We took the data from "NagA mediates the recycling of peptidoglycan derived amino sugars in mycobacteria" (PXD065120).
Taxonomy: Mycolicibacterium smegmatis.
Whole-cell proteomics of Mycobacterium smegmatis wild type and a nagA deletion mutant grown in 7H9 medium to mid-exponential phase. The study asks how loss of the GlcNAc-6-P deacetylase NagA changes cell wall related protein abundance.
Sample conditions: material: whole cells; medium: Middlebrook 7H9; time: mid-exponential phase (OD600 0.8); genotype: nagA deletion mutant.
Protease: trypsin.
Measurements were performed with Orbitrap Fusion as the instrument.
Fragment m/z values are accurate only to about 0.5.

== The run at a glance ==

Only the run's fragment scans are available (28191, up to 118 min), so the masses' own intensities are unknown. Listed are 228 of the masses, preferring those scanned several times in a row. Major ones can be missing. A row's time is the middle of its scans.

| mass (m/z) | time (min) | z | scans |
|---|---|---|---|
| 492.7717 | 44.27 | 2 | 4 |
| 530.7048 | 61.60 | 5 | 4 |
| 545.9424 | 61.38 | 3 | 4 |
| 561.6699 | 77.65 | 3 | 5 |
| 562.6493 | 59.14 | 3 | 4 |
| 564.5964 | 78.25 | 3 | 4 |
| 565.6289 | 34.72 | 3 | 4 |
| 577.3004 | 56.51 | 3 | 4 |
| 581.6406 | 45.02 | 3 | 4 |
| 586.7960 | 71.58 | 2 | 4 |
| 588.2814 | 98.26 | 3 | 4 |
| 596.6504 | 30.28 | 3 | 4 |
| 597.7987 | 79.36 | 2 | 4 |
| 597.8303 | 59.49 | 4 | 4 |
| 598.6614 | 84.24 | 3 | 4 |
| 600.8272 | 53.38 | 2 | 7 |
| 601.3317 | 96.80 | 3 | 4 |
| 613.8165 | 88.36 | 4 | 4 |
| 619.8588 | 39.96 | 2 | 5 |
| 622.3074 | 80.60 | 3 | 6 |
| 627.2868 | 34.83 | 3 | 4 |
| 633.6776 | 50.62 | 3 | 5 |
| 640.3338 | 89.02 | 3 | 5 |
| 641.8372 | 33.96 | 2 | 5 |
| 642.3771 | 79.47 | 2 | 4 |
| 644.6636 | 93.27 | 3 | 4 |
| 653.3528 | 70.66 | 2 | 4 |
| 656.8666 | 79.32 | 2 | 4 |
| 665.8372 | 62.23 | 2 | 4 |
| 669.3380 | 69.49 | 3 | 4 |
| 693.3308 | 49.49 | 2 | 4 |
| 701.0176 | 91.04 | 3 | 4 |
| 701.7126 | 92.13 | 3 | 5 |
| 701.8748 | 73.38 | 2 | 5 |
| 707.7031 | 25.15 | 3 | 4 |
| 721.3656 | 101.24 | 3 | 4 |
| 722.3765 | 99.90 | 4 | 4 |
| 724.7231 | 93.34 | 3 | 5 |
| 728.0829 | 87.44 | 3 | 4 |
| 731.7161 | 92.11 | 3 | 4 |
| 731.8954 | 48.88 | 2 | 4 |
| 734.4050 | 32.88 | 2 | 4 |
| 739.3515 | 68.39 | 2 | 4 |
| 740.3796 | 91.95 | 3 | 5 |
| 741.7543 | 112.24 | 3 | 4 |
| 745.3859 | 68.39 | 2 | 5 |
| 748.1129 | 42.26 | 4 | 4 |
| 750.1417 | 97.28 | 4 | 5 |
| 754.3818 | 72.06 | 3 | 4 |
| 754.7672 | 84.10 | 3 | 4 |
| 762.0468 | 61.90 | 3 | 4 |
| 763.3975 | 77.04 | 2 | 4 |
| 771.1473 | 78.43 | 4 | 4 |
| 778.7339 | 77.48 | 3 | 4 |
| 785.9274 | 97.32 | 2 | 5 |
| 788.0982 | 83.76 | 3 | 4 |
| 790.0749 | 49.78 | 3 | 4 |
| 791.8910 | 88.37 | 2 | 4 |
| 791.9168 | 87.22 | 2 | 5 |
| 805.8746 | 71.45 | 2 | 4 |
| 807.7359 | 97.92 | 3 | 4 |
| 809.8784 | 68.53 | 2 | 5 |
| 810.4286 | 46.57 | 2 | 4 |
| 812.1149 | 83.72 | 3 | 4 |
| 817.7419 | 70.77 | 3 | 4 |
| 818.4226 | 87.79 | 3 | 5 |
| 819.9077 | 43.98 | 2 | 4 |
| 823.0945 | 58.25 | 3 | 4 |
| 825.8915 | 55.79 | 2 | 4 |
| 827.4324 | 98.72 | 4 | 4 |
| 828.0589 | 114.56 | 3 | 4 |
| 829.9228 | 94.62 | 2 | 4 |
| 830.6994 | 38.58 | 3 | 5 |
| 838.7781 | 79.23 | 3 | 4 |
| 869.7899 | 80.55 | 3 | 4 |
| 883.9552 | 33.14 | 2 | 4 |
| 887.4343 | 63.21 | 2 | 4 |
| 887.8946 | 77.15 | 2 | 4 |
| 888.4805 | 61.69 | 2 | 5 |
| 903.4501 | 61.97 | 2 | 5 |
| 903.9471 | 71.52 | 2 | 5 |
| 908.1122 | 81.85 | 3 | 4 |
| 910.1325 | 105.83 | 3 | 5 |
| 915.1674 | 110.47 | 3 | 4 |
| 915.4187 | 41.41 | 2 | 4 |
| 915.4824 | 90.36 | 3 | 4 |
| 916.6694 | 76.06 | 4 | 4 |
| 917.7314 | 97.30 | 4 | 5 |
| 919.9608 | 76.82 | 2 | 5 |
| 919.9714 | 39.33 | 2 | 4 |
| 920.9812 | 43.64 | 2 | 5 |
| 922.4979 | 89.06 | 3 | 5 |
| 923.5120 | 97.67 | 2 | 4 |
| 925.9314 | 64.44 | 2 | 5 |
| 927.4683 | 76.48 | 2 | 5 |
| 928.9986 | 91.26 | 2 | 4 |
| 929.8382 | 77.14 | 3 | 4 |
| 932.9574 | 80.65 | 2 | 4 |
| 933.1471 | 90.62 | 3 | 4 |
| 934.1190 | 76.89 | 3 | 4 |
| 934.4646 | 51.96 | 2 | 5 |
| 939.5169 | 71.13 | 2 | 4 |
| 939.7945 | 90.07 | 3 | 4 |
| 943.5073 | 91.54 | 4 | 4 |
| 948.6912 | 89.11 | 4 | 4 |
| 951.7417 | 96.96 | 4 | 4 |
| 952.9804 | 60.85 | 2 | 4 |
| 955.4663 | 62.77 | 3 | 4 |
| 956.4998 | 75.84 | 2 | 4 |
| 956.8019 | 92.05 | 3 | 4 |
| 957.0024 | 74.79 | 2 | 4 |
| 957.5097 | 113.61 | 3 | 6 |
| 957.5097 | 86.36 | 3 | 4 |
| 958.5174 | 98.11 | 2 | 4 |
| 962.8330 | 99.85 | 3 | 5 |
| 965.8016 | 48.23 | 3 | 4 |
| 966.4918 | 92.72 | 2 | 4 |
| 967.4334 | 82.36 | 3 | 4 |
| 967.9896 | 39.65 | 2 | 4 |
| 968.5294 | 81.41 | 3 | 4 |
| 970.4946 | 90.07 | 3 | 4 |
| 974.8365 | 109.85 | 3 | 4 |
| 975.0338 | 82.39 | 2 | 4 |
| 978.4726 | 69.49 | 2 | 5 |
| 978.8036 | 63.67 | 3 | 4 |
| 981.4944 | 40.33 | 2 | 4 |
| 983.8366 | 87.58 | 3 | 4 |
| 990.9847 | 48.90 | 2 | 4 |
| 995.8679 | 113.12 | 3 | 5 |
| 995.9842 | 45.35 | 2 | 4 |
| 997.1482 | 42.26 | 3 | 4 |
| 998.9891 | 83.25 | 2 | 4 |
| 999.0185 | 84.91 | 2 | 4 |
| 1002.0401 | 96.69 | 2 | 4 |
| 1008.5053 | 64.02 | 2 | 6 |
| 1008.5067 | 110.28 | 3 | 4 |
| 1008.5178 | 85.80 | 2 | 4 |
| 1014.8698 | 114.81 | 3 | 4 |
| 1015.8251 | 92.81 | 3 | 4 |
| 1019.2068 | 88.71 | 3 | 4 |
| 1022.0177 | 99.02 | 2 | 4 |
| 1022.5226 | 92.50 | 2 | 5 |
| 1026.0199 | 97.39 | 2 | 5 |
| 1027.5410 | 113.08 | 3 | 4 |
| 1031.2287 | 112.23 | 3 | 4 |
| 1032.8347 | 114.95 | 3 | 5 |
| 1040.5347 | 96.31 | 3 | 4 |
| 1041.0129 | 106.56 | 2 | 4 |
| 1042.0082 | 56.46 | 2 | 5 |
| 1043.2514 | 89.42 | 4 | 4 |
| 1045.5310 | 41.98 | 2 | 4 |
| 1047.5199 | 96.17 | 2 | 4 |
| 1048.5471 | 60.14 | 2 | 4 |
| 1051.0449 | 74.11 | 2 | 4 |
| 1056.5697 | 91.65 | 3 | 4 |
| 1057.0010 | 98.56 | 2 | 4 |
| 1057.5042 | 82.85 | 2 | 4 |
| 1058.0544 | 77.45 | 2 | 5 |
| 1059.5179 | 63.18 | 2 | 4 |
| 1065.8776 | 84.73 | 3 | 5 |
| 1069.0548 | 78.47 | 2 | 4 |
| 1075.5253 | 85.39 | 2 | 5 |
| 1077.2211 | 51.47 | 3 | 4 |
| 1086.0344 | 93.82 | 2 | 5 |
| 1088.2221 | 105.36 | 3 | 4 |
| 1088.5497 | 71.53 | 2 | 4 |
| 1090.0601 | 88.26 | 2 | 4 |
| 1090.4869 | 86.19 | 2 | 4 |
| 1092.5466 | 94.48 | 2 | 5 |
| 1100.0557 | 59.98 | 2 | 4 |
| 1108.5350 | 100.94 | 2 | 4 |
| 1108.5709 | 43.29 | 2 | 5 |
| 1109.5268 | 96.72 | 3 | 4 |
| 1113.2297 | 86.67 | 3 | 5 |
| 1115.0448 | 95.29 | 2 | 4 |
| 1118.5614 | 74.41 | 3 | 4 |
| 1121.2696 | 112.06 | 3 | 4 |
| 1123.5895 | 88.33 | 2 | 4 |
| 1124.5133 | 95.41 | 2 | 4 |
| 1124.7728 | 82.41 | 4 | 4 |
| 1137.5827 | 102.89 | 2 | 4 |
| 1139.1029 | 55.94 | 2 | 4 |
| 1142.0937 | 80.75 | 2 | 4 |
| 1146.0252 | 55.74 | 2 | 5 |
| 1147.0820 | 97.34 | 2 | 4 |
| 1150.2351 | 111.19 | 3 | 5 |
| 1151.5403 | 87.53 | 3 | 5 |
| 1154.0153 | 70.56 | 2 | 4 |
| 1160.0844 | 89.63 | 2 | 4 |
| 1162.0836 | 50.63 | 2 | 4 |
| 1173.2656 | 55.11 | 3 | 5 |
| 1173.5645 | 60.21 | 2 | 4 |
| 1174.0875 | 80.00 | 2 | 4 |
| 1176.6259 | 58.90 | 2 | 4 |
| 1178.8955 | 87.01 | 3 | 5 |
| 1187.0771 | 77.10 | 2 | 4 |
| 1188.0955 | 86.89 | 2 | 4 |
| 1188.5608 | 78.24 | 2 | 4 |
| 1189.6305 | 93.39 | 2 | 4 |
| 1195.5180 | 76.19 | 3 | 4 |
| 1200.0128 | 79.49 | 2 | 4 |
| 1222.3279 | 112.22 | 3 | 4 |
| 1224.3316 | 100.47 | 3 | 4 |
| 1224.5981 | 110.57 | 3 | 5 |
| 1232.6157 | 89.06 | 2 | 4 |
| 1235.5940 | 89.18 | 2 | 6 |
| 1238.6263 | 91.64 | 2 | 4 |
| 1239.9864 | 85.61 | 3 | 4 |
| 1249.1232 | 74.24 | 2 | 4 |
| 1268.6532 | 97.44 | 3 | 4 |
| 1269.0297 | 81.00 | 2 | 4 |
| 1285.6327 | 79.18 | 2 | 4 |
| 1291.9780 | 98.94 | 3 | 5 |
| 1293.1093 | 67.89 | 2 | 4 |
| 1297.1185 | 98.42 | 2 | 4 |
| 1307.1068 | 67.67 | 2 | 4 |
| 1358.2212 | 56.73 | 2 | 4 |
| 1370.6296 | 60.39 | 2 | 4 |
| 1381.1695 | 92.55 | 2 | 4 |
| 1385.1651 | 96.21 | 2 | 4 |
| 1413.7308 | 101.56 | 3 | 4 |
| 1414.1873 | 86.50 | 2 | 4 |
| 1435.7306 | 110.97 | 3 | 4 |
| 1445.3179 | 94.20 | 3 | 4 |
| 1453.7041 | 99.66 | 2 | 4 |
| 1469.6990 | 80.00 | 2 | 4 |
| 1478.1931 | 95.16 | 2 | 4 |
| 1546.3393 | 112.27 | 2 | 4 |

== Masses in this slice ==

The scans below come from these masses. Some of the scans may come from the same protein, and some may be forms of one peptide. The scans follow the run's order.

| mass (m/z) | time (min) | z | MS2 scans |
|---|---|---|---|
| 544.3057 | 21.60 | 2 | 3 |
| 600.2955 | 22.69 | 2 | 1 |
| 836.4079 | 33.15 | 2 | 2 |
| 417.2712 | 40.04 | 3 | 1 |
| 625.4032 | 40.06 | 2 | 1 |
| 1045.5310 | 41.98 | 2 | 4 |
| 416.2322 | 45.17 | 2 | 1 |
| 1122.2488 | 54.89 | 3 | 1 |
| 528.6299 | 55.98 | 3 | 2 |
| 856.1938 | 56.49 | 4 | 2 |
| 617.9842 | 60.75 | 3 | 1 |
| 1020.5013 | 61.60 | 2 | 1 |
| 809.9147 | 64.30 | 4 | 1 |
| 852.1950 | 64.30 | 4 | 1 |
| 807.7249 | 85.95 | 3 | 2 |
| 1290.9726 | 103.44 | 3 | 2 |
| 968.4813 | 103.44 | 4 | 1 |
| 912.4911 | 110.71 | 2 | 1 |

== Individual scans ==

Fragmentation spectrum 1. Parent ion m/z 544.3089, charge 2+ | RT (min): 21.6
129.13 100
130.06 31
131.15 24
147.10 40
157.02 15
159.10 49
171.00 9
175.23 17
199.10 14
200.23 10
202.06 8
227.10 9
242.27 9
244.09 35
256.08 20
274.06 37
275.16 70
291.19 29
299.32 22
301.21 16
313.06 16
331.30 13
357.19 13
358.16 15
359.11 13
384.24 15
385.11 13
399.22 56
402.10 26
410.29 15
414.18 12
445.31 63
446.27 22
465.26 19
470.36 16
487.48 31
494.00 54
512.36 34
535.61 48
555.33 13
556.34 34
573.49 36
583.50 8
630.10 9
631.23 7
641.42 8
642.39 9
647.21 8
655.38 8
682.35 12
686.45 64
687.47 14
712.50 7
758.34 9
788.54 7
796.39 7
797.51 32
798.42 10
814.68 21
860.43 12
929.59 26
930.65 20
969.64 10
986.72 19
Proposed sequence: TGDQLQGIKK
Est. probability: 99%
Other contenders: n/a
Source protein: LAO/AO transport system ATPase (MSMEI_3079, I7FLE2)
Annotated peaks:
- 129.13: y1-H2O
- 147.10: y1
- 159.10: b2
- 256.08: b3-H2O
- 274.06: b3
- 275.16: y2
- 384.24: b4-H2O
- 402.10: b4
- 445.31: y4
- 446.27: y4 13C
- 465.26: y8++
- 494.00: y9++
- 535.61: precursor-H2O++
- 573.49: y5
- 682.35: b7-H2O
- 686.45: y6
- 687.47: y6 13C
- 796.39: b8-NH3
- 929.59: y8
- 930.65: y8 13C

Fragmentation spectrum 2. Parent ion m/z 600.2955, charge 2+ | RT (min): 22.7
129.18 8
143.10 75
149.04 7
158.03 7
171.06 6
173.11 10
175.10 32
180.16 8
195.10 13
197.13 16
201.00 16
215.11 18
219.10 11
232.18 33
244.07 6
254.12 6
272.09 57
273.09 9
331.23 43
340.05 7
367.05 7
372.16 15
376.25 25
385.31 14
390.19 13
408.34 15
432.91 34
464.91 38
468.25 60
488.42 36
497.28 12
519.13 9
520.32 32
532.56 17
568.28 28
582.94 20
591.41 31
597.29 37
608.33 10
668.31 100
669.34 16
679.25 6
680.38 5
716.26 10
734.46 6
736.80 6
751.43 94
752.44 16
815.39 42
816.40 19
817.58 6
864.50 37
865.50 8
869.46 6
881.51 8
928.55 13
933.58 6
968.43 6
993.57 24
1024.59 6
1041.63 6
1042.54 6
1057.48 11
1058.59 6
Proposed sequence: AAELM[Oxidation]AEHVGR
Est. probability: 99%
Other contenders: n/a
Source protein: 4-diphosphocytidyl-2-C-methyl-D-erythritol kinase (ispE, A0R3D7)
Annotated peaks:
- 143.10: b2
- 158.03: y1-NH3
- 175.10: y1
- 215.11: y2-NH3
- 232.18: y2
- 244.07: a3
- 254.12: b3-H2O
- 272.09: b3
- 331.23: y3
- 367.05: b4-H2O
- 385.31: b4
- 408.34: y7++
- 464.91: y8++
- 468.25: y4
- 591.41: precursor-H2O++
- 597.29: y5
- 668.31: y6
- 669.34: y6 13C
- 815.39: y7
- 816.40: y7 13C
- 869.46: b8
- 928.55: y8
- 968.43: b9
- 1057.48: y9
- 1058.59: y9 13C

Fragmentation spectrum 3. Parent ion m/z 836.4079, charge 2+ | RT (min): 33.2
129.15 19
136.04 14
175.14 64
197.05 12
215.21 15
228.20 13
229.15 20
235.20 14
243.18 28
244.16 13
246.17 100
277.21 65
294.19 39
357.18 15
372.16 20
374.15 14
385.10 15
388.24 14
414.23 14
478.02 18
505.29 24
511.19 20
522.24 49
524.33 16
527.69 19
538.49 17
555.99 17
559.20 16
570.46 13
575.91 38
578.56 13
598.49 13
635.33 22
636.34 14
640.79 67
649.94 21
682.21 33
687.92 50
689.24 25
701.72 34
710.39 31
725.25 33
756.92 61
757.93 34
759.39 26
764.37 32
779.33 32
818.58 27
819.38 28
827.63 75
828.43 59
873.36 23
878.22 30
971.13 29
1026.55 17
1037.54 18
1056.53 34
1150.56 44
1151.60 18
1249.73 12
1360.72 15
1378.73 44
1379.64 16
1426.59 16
Proposed sequence: HREVLEEAGEFEAR
Est. probability: 99%
Other contenders: n/a
Source protein: LAO/AO transport system ATPase (MSMEI_3079, I7FLE2)
Annotated peaks:
- 175.14: y1
- 228.20: y2-H2O
- 229.15: y2-NH3
- 246.17: y2
- 277.21: b2-NH3
- 294.19: b2
- 357.18: y3-H2O
- 505.29: b4-NH3 or y4-NH3
- 522.24: y4
- 575.91: y10++ or b10++
- 635.33: b5
- 764.37: b6
- 779.33: y7
- 827.63: precursor-H2O++
- 1037.54: y9
- 1150.56: y10
- 1151.60: y10 13C
- 1249.73: y11
- 1360.72: y12-H2O
- 1378.73: y12
- 1379.64: y12 13C
- 1426.59: b12

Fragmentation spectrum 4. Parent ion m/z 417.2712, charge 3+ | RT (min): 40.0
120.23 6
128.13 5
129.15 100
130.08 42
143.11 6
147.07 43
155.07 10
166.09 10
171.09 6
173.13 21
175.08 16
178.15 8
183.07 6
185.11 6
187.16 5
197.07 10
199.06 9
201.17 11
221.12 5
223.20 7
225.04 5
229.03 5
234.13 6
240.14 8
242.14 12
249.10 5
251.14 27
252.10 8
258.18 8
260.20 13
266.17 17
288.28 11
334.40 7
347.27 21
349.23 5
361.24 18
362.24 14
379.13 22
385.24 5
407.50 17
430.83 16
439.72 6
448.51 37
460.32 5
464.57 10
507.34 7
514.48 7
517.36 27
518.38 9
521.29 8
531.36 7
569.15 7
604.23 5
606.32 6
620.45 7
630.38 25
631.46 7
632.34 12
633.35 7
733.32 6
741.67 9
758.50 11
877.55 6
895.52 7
Proposed sequence: IKLHQLGLSLK
Est. probability: 99%
Other contenders: n/a
Source protein: DNA-directed RNA polymerase subunit alpha (rpoA, A0QSL8)
Annotated peaks:
- 129.15: y1-H2O
- 147.07: y1
- 178.15: b3++
- 242.14: b2
- 260.20: y2
- 347.27: y3
- 448.51: y8++
- 460.32: y4
- 517.36: y5
- 518.38: y5 13C
- 620.45: b5
- 630.38: y6
- 631.46: y6 13C
- 758.50: y7
- 877.55: y8-H2O
- 895.52: y8

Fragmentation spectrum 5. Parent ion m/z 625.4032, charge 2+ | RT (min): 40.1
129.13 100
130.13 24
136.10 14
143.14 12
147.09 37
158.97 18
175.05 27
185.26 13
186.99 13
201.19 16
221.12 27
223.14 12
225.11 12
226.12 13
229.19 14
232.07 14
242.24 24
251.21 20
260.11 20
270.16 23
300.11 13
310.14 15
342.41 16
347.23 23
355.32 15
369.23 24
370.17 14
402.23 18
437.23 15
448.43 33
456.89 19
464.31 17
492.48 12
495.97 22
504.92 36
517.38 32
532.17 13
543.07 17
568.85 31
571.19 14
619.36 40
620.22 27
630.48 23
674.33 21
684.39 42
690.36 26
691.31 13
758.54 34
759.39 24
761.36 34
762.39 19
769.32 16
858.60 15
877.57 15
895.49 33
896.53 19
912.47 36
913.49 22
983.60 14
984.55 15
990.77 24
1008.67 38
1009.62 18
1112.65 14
Same neutral mass as scan 4, in a different charge state and at about the same time. Shared peaks include scan 4's y1, y2, y3, y5, y6, y7, y8 and y8++.
Proposed sequence: IKLHQLGLSLK
Est. probability: 99%
Other contenders: n/a
Source protein: DNA-directed RNA polymerase subunit alpha (rpoA, A0QSL8)
Annotated peaks:
- 129.13: y1-H2O
- 147.09: y1
- 225.11: b2-NH3
- 242.24: b2
- 260.11: y2
- 347.23: y3
- 355.32: b3
- 448.43: y8++
- 464.31: a4
- 492.48: b4
- 495.97: b9++ or y9-H2O++
- 504.92: y9++
- 517.38: y5
- 568.85: y10++
- 630.48: y6
- 758.54: y7
- 877.57: y8-H2O
- 895.49: y8
- 896.53: y8 13C
- 1008.67: y9
- 1009.62: y9 13C

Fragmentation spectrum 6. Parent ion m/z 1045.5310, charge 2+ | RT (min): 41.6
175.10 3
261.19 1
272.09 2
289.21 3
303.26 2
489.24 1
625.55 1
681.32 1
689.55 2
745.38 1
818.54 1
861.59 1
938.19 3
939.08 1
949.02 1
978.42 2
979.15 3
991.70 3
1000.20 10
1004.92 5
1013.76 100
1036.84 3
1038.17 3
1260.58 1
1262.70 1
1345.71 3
Proposed sequence: M[Oxidation]LISQRPTLSEETVAENR
Est. probability: 90%
Other contenders: n/a
Source protein: DNA-directed RNA polymerase subunit alpha (rpoA, A0QSL8)
Annotated peaks:
- 175.10: y1
- 261.19: b2
- 272.09: y2-NH3
- 289.21: y2
- 489.24: y4
- 689.55: y6
- 818.54: y7
- 1036.84: precursor-H2O++
- 1345.71: y12

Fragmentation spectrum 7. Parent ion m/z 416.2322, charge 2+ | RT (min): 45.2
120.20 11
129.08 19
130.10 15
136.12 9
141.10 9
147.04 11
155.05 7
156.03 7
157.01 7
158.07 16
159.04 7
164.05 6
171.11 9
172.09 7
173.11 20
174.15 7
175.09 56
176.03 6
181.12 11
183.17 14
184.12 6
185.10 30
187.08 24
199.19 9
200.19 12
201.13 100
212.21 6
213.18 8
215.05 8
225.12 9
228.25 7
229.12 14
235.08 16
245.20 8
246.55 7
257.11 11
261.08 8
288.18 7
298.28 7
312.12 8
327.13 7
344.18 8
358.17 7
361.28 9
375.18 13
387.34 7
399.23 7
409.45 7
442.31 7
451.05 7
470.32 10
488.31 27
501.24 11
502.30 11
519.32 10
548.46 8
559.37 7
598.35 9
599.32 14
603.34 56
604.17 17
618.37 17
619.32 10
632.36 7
Proposed sequence: DLDLTVR
Est. probability: 65%
Other contenders: DIDITVR (confidence 30%)
The sequence fits with Ile and with Leu.
Source protein: DNA-directed RNA polymerase subunit alpha (rpoA, A0QSL8)
Annotated peaks, assuming the first:
- 158.07: y1-NH3
- 175.09: y1
- 201.13: a2
- 229.12: b2
- 257.11: y2-NH3
- 344.18: b3
- 358.17: y3-NH3
- 375.18: y3
- 470.32: y4-H2O
- 488.31: y4
- 603.34: y5
- 604.17: y5 13C

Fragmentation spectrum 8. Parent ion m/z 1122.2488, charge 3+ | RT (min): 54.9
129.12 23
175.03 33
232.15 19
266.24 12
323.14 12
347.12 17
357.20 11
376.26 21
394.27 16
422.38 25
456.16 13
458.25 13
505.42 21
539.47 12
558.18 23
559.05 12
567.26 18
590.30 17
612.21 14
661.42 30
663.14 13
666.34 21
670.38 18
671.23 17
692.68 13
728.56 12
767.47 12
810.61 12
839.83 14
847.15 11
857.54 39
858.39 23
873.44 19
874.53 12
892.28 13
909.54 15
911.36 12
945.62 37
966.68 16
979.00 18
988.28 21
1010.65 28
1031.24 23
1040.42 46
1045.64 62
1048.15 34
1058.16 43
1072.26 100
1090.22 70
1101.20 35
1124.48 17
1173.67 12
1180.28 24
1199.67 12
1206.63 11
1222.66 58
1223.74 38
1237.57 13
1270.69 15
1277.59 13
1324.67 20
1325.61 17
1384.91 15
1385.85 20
Proposed sequence: KQGPGVVTAGDIVPPAGVTVHNPDM[Oxidation]HIATLNDK
Est. probability: 90%
Other contenders: n/a
Source protein: DNA-directed RNA polymerase subunit alpha (rpoA, A0QSL8)
Annotated peaks:
- 129.12: b2++ or y1-H2O
- 376.26: y3
- 394.27: b4-NH3
- 567.26: b6
- 590.30: y5
- 612.21: b13++
- 661.42: y6
- 666.34: b7
- 767.47: b8
- 873.44: b19++
- 911.36: y8 or y16++
- 1010.65: b11
- 1048.15: b22++
- 1072.26: y20++
- 1173.67: y10
- 1222.66: b13
- 1223.74: b13 13C
- 1270.69: y11
- 1384.91: y12

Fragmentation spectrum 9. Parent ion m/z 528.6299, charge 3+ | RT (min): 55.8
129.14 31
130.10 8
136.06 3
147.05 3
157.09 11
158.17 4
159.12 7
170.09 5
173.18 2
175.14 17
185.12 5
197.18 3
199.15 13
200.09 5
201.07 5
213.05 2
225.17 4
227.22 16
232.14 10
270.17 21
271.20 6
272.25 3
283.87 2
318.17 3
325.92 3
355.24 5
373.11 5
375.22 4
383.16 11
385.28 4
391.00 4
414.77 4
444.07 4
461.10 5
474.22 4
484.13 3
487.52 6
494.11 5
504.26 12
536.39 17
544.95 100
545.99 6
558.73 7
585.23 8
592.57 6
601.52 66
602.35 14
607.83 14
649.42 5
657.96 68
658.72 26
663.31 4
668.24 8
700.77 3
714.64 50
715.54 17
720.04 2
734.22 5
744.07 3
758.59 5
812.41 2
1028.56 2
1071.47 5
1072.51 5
Proposed sequence: GVILIPTRDDELSR
Est. probability: 99%
Other contenders: n/a
Source protein: Methylenetetrahydrofolate reductase (MSMEI_6470, I7GG10)
Annotated peaks:
- 129.14: a2
- 157.09: b2
- 175.14: y1
- 270.17: b3
- 355.24: a4
- 375.22: y3
- 383.16: b4
- 504.26: y4
- 544.95: y9++
- 601.52: y10++
- 657.96: y11++
- 714.64: y12++
- 1071.47: y9-NH3

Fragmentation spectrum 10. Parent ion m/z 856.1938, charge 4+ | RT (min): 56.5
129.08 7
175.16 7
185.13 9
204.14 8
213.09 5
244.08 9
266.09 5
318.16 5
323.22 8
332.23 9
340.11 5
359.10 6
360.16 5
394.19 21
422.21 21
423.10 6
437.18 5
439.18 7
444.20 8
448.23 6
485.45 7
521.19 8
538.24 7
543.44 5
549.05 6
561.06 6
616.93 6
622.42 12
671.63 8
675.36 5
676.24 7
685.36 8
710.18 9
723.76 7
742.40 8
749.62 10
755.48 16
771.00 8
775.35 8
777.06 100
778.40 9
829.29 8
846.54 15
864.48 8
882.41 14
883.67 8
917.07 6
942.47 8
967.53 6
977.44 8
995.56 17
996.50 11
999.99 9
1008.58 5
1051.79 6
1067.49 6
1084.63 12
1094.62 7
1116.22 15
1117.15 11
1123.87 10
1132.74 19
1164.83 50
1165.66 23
Proposed sequence: QGPGVVTAGDIVPPAGVTVHNPDM[Oxidation]HIATLNDKGK
Est. probability: 99%
Other contenders: n/a
Source protein: DNA-directed RNA polymerase subunit alpha (rpoA, A0QSL8)
Annotated peaks:
- 129.08: y1-H2O
- 204.14: y2
- 266.09: b3-NH3
- 323.22: b4-NH3
- 332.23: y3
- 340.11: b4
- 422.21: b5-NH3
- 423.10: b5-NH3 13C
- 439.18: b5
- 521.19: b6-NH3
- 538.24: b6
- 549.05: y10++
- 622.42: y11++ or b7-NH3
- 749.62: b17-H2O++
- 775.35: y7
- 777.06: y22+++
- 846.54: y8
- 864.48: b10-H2O
- 882.41: b10
- 942.47: y9-NH3
- 967.53: a11
- 977.44: b11-H2O
- 995.56: b11
- 996.50: b11 13C
- 1067.49: y20++
- 1094.62: b12
- 1116.22: y21++
- 1164.83: y22++

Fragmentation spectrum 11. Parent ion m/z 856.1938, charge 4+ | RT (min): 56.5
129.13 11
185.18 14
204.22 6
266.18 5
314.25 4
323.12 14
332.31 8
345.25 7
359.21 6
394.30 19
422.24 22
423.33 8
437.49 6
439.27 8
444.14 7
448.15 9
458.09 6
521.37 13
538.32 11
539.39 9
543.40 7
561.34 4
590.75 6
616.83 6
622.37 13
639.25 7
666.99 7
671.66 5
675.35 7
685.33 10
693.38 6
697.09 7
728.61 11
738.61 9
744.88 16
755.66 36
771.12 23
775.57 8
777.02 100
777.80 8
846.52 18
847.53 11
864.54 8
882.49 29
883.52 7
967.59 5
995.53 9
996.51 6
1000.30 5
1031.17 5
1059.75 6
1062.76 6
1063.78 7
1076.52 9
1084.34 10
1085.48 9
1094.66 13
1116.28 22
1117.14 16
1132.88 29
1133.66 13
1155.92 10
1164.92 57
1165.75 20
Same precursor as scan 10 and at about the same time. Shared peaks include that scan's b12, y2, y3, y7, y8, y21++, y22++ and y22+++.
Proposed sequence: QGPGVVTAGDIVPPAGVTVHNPDM[Oxidation]HIATLNDKGK
Est. probability: 90%
Other contenders: n/a
Source protein: DNA-directed RNA polymerase subunit alpha (rpoA, A0QSL8)
Annotated peaks:
- 129.13: y1-H2O
- 204.22: y2
- 266.18: b3-NH3
- 314.25: y3-H2O
- 323.12: b4-NH3
- 332.31: y3
- 422.24: b5-NH3
- 423.33: b5-NH3 13C
- 439.27: b5
- 521.37: b6-NH3
- 538.32: b6
- 543.40: y5-H2O
- 561.34: y5
- 622.37: b7-NH3 or y11++
- 639.25: b7
- 693.38: b8-NH3
- 728.61: y13++
- 775.57: y7
- 777.02: y22+++
- 846.52: y8
- 847.53: y8 13C
- 864.54: b10-H2O
- 882.49: b10
- 883.52: b10 13C
- 967.59: a11
- 995.53: b11
- 996.51: b11 13C
- 1076.52: b12-H2O
- 1094.66: b12
- 1116.28: y21++
- 1164.92: y22++

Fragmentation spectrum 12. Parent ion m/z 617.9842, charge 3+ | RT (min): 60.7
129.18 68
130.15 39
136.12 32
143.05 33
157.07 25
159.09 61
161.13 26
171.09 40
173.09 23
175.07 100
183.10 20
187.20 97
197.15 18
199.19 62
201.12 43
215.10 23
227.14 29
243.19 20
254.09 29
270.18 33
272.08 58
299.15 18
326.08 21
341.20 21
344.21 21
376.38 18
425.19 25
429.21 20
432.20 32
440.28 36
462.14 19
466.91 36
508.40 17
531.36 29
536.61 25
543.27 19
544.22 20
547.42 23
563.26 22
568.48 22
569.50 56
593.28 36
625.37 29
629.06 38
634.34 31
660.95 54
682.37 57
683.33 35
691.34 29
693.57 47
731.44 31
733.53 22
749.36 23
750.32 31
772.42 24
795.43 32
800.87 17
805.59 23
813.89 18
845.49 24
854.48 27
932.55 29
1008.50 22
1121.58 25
Proposed sequence: STTIEALGM[Oxidation]HLIEAGHR
Est. probability: 99%
Other contenders: n/a
Source protein: LAO/AO transport system ATPase (MSMEI_3079, I7FLE2)
Annotated peaks:
- 157.07: y1-H2O or y2++
- 161.13: a2
- 171.09: b2-H2O
- 175.07: y1
- 440.28: y4
- 466.91: y8++
- 531.36: y9-H2O++
- 625.37: y11++
- 660.95: y12++
- 682.37: y6
- 733.53: b14-H2O++
- 795.43: y7
- 932.55: y8

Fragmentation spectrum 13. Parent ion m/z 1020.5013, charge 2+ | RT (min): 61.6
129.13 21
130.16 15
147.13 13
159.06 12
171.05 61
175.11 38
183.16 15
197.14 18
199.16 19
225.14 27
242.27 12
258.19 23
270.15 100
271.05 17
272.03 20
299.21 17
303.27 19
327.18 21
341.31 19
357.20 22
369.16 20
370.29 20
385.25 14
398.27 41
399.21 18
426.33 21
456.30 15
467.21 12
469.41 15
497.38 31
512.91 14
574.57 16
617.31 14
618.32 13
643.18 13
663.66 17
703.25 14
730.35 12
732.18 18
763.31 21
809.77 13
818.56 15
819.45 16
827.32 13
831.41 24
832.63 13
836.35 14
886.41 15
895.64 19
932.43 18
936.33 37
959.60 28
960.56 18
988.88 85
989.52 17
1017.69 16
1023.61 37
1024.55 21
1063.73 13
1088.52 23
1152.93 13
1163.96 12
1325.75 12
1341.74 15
Proposed sequence: GLVVSSDDDEPVTM[Oxidation]YLRK
Est. probability: 99%
Other contenders: n/a
Source protein: DNA-directed RNA polymerase subunit alpha (rpoA, A0QSL8)
Annotated peaks:
- 129.13: y1-H2O
- 147.13: y1
- 171.05: b2
- 242.27: a3
- 270.15: b3
- 303.27: y2
- 341.31: a4
- 369.16: b4
- 398.27: y3-H2O
- 456.30: b5
- 827.32: y6
- 836.35: y14++
- 1023.61: y8
- 1024.55: y8 13C

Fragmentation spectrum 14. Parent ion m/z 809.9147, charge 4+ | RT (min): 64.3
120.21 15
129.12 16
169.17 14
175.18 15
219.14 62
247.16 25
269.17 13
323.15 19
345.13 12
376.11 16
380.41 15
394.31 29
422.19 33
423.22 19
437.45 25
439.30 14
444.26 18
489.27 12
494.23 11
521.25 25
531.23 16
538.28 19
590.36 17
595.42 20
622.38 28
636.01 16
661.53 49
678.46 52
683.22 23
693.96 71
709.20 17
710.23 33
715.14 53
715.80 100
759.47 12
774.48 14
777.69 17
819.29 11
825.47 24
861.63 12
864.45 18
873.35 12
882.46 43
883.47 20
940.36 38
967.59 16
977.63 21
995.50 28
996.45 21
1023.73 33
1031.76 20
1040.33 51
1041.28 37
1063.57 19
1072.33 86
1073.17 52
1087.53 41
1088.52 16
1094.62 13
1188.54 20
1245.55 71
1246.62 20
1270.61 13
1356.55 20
Compared with scan 8, this peptide measures about 128.09 Da lighter. The peaks in common include scan 8's y3, y5, y6, y11 and y20++. Shifted by that mass: scan 8's b6 to 439.30 (b5 here), b7 to 538.28 (b6 here), b11 to 882.46 (b10 here), b13 to 1094.62 (b12 here).
Proposed sequence: QGPGVVTAGDIVPPAGVTVHNPDM[Oxidation]HIATLNDK
Est. probability: 90%
Other contenders: n/a
Source protein: DNA-directed RNA polymerase subunit alpha (rpoA, A0QSL8)
Annotated peaks:
- 129.12: y1-H2O
- 169.17: b2-NH3
- 323.15: b4-NH3
- 376.11: y3
- 422.19: b5-NH3
- 439.30: b5
- 489.27: y4
- 521.25: b6-NH3
- 538.28: b6
- 590.36: y5
- 622.38: b7-NH3
- 636.01: y11++
- 661.53: y6
- 709.20: b16++ or y20-H2O+++
- 710.23: b8
- 715.14: y20+++
- 774.48: y7
- 861.63: y15++
- 864.45: b10-H2O
- 882.46: b10
- 883.47: b10 13C
- 967.59: a11
- 977.63: b11-H2O
- 995.50: b11
- 996.45: b11 13C
- 1023.73: y19++
- 1072.33: y20++
- 1094.62: b12
- 1270.61: y11

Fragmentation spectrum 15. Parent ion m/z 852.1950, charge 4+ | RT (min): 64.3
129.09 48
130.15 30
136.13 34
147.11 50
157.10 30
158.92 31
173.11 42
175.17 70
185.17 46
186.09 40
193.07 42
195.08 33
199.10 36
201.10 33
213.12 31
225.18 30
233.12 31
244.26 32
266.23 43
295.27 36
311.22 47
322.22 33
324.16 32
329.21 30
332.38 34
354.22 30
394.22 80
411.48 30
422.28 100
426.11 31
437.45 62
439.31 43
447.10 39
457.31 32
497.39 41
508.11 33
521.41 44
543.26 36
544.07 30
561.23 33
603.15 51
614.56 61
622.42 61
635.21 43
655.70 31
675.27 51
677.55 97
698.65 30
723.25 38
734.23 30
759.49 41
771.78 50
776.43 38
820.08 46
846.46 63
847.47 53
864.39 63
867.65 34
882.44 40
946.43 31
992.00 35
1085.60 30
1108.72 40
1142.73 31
Against scan 10, this peptide measures about 16.00 Da lighter. Shared peaks include scan 10's b5, b10, y3 and y8.
Proposed sequence: QGPGVVTAGDIVPPAGVTVHNPDMHIATLNDKGK
Est. probability: 90%
Other contenders: n/a
Source protein: DNA-directed RNA polymerase subunit alpha (rpoA, A0QSL8)
Annotated peaks:
- 129.09: y1-H2O
- 147.11: y1
- 332.38: y3
- 439.31: b5
- 447.10: y4
- 561.23: y5
- 846.46: y8
- 882.44: b10
- 946.43: y17++

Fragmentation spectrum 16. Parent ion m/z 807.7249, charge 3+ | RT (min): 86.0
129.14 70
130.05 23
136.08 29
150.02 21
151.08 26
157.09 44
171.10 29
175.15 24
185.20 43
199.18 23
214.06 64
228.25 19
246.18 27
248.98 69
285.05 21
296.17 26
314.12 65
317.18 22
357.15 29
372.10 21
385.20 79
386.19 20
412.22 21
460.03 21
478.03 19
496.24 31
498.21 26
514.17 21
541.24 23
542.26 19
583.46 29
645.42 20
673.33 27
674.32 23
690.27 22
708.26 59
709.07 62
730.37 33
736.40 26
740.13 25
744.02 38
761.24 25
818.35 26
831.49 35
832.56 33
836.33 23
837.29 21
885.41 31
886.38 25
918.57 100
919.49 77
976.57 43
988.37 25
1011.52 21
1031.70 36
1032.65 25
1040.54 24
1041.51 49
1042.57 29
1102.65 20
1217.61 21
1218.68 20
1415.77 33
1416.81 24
Proposed sequence: TM[Oxidation]TDGEGAGVAPTDALSTFSHLVK
Est. probability: 99%
Other contenders: n/a
Source protein: Methylenetetrahydrofolate reductase (MSMEI_6470, I7GG10)
Annotated peaks:
- 129.14: y1-H2O
- 228.25: y2-H2O
- 246.18: y2
- 248.98: b2
- 460.03: y8++
- 496.24: y4
- 583.46: y5
- 690.27: b7-H2O
- 708.26: b7 or y13++
- 730.37: y6
- 744.02: y14++
- 761.24: b8-H2O
- 818.35: b9-H2O
- 831.49: y7
- 836.33: b9
- 918.57: y8
- 988.37: b11-H2O
- 1031.70: y9
- 1032.65: y9 13C
- 1102.65: y10
- 1217.61: y11
- 1218.68: y11 13C
- 1415.77: y13
- 1416.81: y13 13C

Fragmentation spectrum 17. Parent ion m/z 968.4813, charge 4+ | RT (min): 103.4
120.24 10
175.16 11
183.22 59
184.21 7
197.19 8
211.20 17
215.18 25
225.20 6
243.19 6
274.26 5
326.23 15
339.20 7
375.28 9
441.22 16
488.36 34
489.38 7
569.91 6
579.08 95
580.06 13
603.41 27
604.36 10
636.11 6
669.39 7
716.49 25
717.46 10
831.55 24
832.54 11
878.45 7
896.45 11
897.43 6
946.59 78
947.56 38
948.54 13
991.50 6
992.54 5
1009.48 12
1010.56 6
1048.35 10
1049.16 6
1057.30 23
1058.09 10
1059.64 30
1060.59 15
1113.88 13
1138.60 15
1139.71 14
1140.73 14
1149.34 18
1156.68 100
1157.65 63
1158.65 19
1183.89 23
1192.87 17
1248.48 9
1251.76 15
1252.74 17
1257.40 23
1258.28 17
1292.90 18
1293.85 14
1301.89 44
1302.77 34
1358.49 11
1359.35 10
Proposed sequence: ELNADSEHIEIGPSPAEADHIASFALPIDDLDLTVR
Est. probability: 99%
Other contenders: n/a
Source protein: DNA-directed RNA polymerase subunit alpha (rpoA, A0QSL8)
Annotated peaks:
- 120.24: Imm-F
- 175.16: y1
- 215.18: a2
- 225.20: b2-H2O
- 243.19: b2
- 274.26: y2
- 339.20: b3-H2O
- 375.28: y3
- 488.36: y4
- 489.38: y4 13C
- 579.08: y10++
- 603.41: y5
- 604.36: y5 13C
- 716.49: y6
- 717.46: y6 13C
- 831.55: y7
- 832.54: y7 13C
- 878.45: b8-H2O
- 896.45: b8
- 897.43: b8 13C
- 946.59: y8
- 947.56: y8 13C
- 991.50: b9-H2O
- 1009.48: b9
- 1010.56: b9 13C
- 1057.30: b20++
- 1059.64: y9
- 1060.59: y9 13C
- 1113.88: b21++
- 1138.60: b10
- 1149.34: b22++
- 1156.68: y10
- 1157.65: y10 13C
- 1192.87: b23++
- 1251.76: y11-H2O or b11
- 1252.74: y11-NH3
- 1292.90: b25-H2O++
- 1301.89: b25++
- 1358.49: b26++ or y26-H2O++

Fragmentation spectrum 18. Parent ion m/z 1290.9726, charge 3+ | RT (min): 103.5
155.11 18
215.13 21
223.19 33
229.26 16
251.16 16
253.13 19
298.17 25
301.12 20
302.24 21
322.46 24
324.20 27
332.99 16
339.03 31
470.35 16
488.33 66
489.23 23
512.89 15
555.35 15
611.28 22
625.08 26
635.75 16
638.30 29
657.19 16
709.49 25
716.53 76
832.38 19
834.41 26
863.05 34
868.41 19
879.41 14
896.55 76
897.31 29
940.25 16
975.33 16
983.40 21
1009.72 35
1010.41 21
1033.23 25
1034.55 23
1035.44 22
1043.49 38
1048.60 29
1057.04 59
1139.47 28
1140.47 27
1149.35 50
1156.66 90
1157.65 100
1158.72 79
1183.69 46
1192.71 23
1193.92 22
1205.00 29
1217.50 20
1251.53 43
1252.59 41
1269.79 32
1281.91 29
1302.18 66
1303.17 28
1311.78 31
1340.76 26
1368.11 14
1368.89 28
The same neutral mass as scan 17, in a different charge state and at about the same time. Recurring here: scan 17's b8, b9, b20++, b22++, b23++, y4, y6 and y10.
Proposed sequence: ELNADSEHIEIGPSPAEADHIASFALPIDDLDLTVR
Est. probability: 90%
Other contenders: n/a
Source protein: DNA-directed RNA polymerase subunit alpha (rpoA, A0QSL8)
Annotated peaks:
- 215.13: a2
- 302.24: y5++
- 470.35: y4-H2O
- 488.33: y4
- 489.23: y4 13C
- 635.75: y11++
- 716.53: y6
- 879.41: b8-NH3
- 896.55: b8
- 1009.72: b9
- 1057.04: b20++
- 1149.35: b22++
- 1156.66: y10
- 1183.69: b23-H2O++
- 1192.71: b23++
- 1251.53: b11
- 1252.59: b11 13C
- 1269.79: y11
- 1340.76: y12

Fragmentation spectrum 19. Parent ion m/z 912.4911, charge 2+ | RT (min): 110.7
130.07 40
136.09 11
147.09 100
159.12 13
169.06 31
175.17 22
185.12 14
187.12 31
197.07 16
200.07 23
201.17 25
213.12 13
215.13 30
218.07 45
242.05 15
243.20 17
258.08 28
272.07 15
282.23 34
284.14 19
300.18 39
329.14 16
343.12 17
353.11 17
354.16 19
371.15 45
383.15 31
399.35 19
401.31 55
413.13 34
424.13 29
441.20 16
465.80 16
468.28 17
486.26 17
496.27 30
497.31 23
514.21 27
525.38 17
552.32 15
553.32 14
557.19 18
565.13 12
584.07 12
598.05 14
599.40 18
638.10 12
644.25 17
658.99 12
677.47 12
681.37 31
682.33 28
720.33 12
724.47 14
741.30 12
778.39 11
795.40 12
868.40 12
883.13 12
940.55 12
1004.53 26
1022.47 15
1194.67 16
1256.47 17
Proposed sequence: LGELTPALAAQEILDAAQ
Est. probability: 90%
Other contenders: n/a
Source protein: LAO/AO transport system ATPase (MSMEI_3079, I7FLE2)
Annotated peaks:
- 147.09: y1
- 200.07: y2-H2O
- 218.07: y2
- 272.07: a3 or y3-NH3
- 300.18: b3
- 413.13: b4
- 486.26: a5
- 496.27: b5-H2O
- 514.21: b5
- 682.33: b7
- 741.30: y7-H2O
- 795.40: b8
- 1194.67: b12

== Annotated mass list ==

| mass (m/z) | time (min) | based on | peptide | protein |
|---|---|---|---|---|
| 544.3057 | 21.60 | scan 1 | TGDQLQGIKK | LAO/AO transport system ATPase (I7FLE2) |
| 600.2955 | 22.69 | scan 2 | AAELM[Oxidation]AEHVGR | ispE |
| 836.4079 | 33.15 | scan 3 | HREVLEEAGEFEAR | LAO/AO transport system ATPase (I7FLE2) |
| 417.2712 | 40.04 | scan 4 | IKLHQLGLSLK | rpoA |
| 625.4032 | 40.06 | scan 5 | IKLHQLGLSLK | rpoA |
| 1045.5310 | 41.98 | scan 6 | M[Oxidation]LISQRPTLSEETVAENR | rpoA |
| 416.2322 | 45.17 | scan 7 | DLDLTVR (I or L uncertain) | rpoA |
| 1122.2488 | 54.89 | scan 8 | KQGPGVVTAGDIVPPAGVTVHNPDM[Oxidation]HIATLNDK | rpoA |
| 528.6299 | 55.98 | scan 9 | GVILIPTRDDELSR | Methylenetetrahydrofolate reductase (I7GG10) |
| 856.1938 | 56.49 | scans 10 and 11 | QGPGVVTAGDIVPPAGVTVHNPDM[Oxidation]HIATLNDKGK | rpoA |
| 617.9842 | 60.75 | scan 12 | STTIEALGM[Oxidation]HLIEAGHR | LAO/AO transport system ATPase (I7FLE2) |
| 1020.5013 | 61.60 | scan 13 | GLVVSSDDDEPVTM[Oxidation]YLRK | rpoA |
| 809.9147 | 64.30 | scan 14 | QGPGVVTAGDIVPPAGVTVHNPDM[Oxidation]HIATLNDK | rpoA |
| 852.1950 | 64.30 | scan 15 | QGPGVVTAGDIVPPAGVTVHNPDMHIATLNDKGK | rpoA |
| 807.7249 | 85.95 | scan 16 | TM[Oxidation]TDGEGAGVAPTDALSTFSHLVK | Methylenetetrahydrofolate reductase (I7GG10) |
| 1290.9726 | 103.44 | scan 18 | ELNADSEHIEIGPSPAEADHIASFALPIDDLDLTVR | rpoA |
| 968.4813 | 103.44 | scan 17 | ELNADSEHIEIGPSPAEADHIASFALPIDDLDLTVR | rpoA |
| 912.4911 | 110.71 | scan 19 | LGELTPALAAQEILDAAQ | LAO/AO transport system ATPase (I7FLE2) |

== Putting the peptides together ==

- Scans 1, 3, 12 and 19: 4 peptides of LAO/AO transport system ATPase (MSMEI_3079, I7FLE2). These scans cover residues 67-83, 178-187, 255-268 and 308-325 of its 325 residues.
- Scans 4, 5, 6, 7, 8, 10, 11, 13, 14, 15, 17 and 18: 8 peptides of DNA-directed RNA polymerase subunit alpha (rpoA, A0QSL8). These scans cover residues 1-18, 82-133, 224-259 and 299-309 of its 350 residues.
- Scans 9 and 16: 2 peptides of Methylenetetrahydrofolate reductase (MSMEI_6470, I7GG10). These scans cover residues 120-143 and 146-159 of its 296 residues.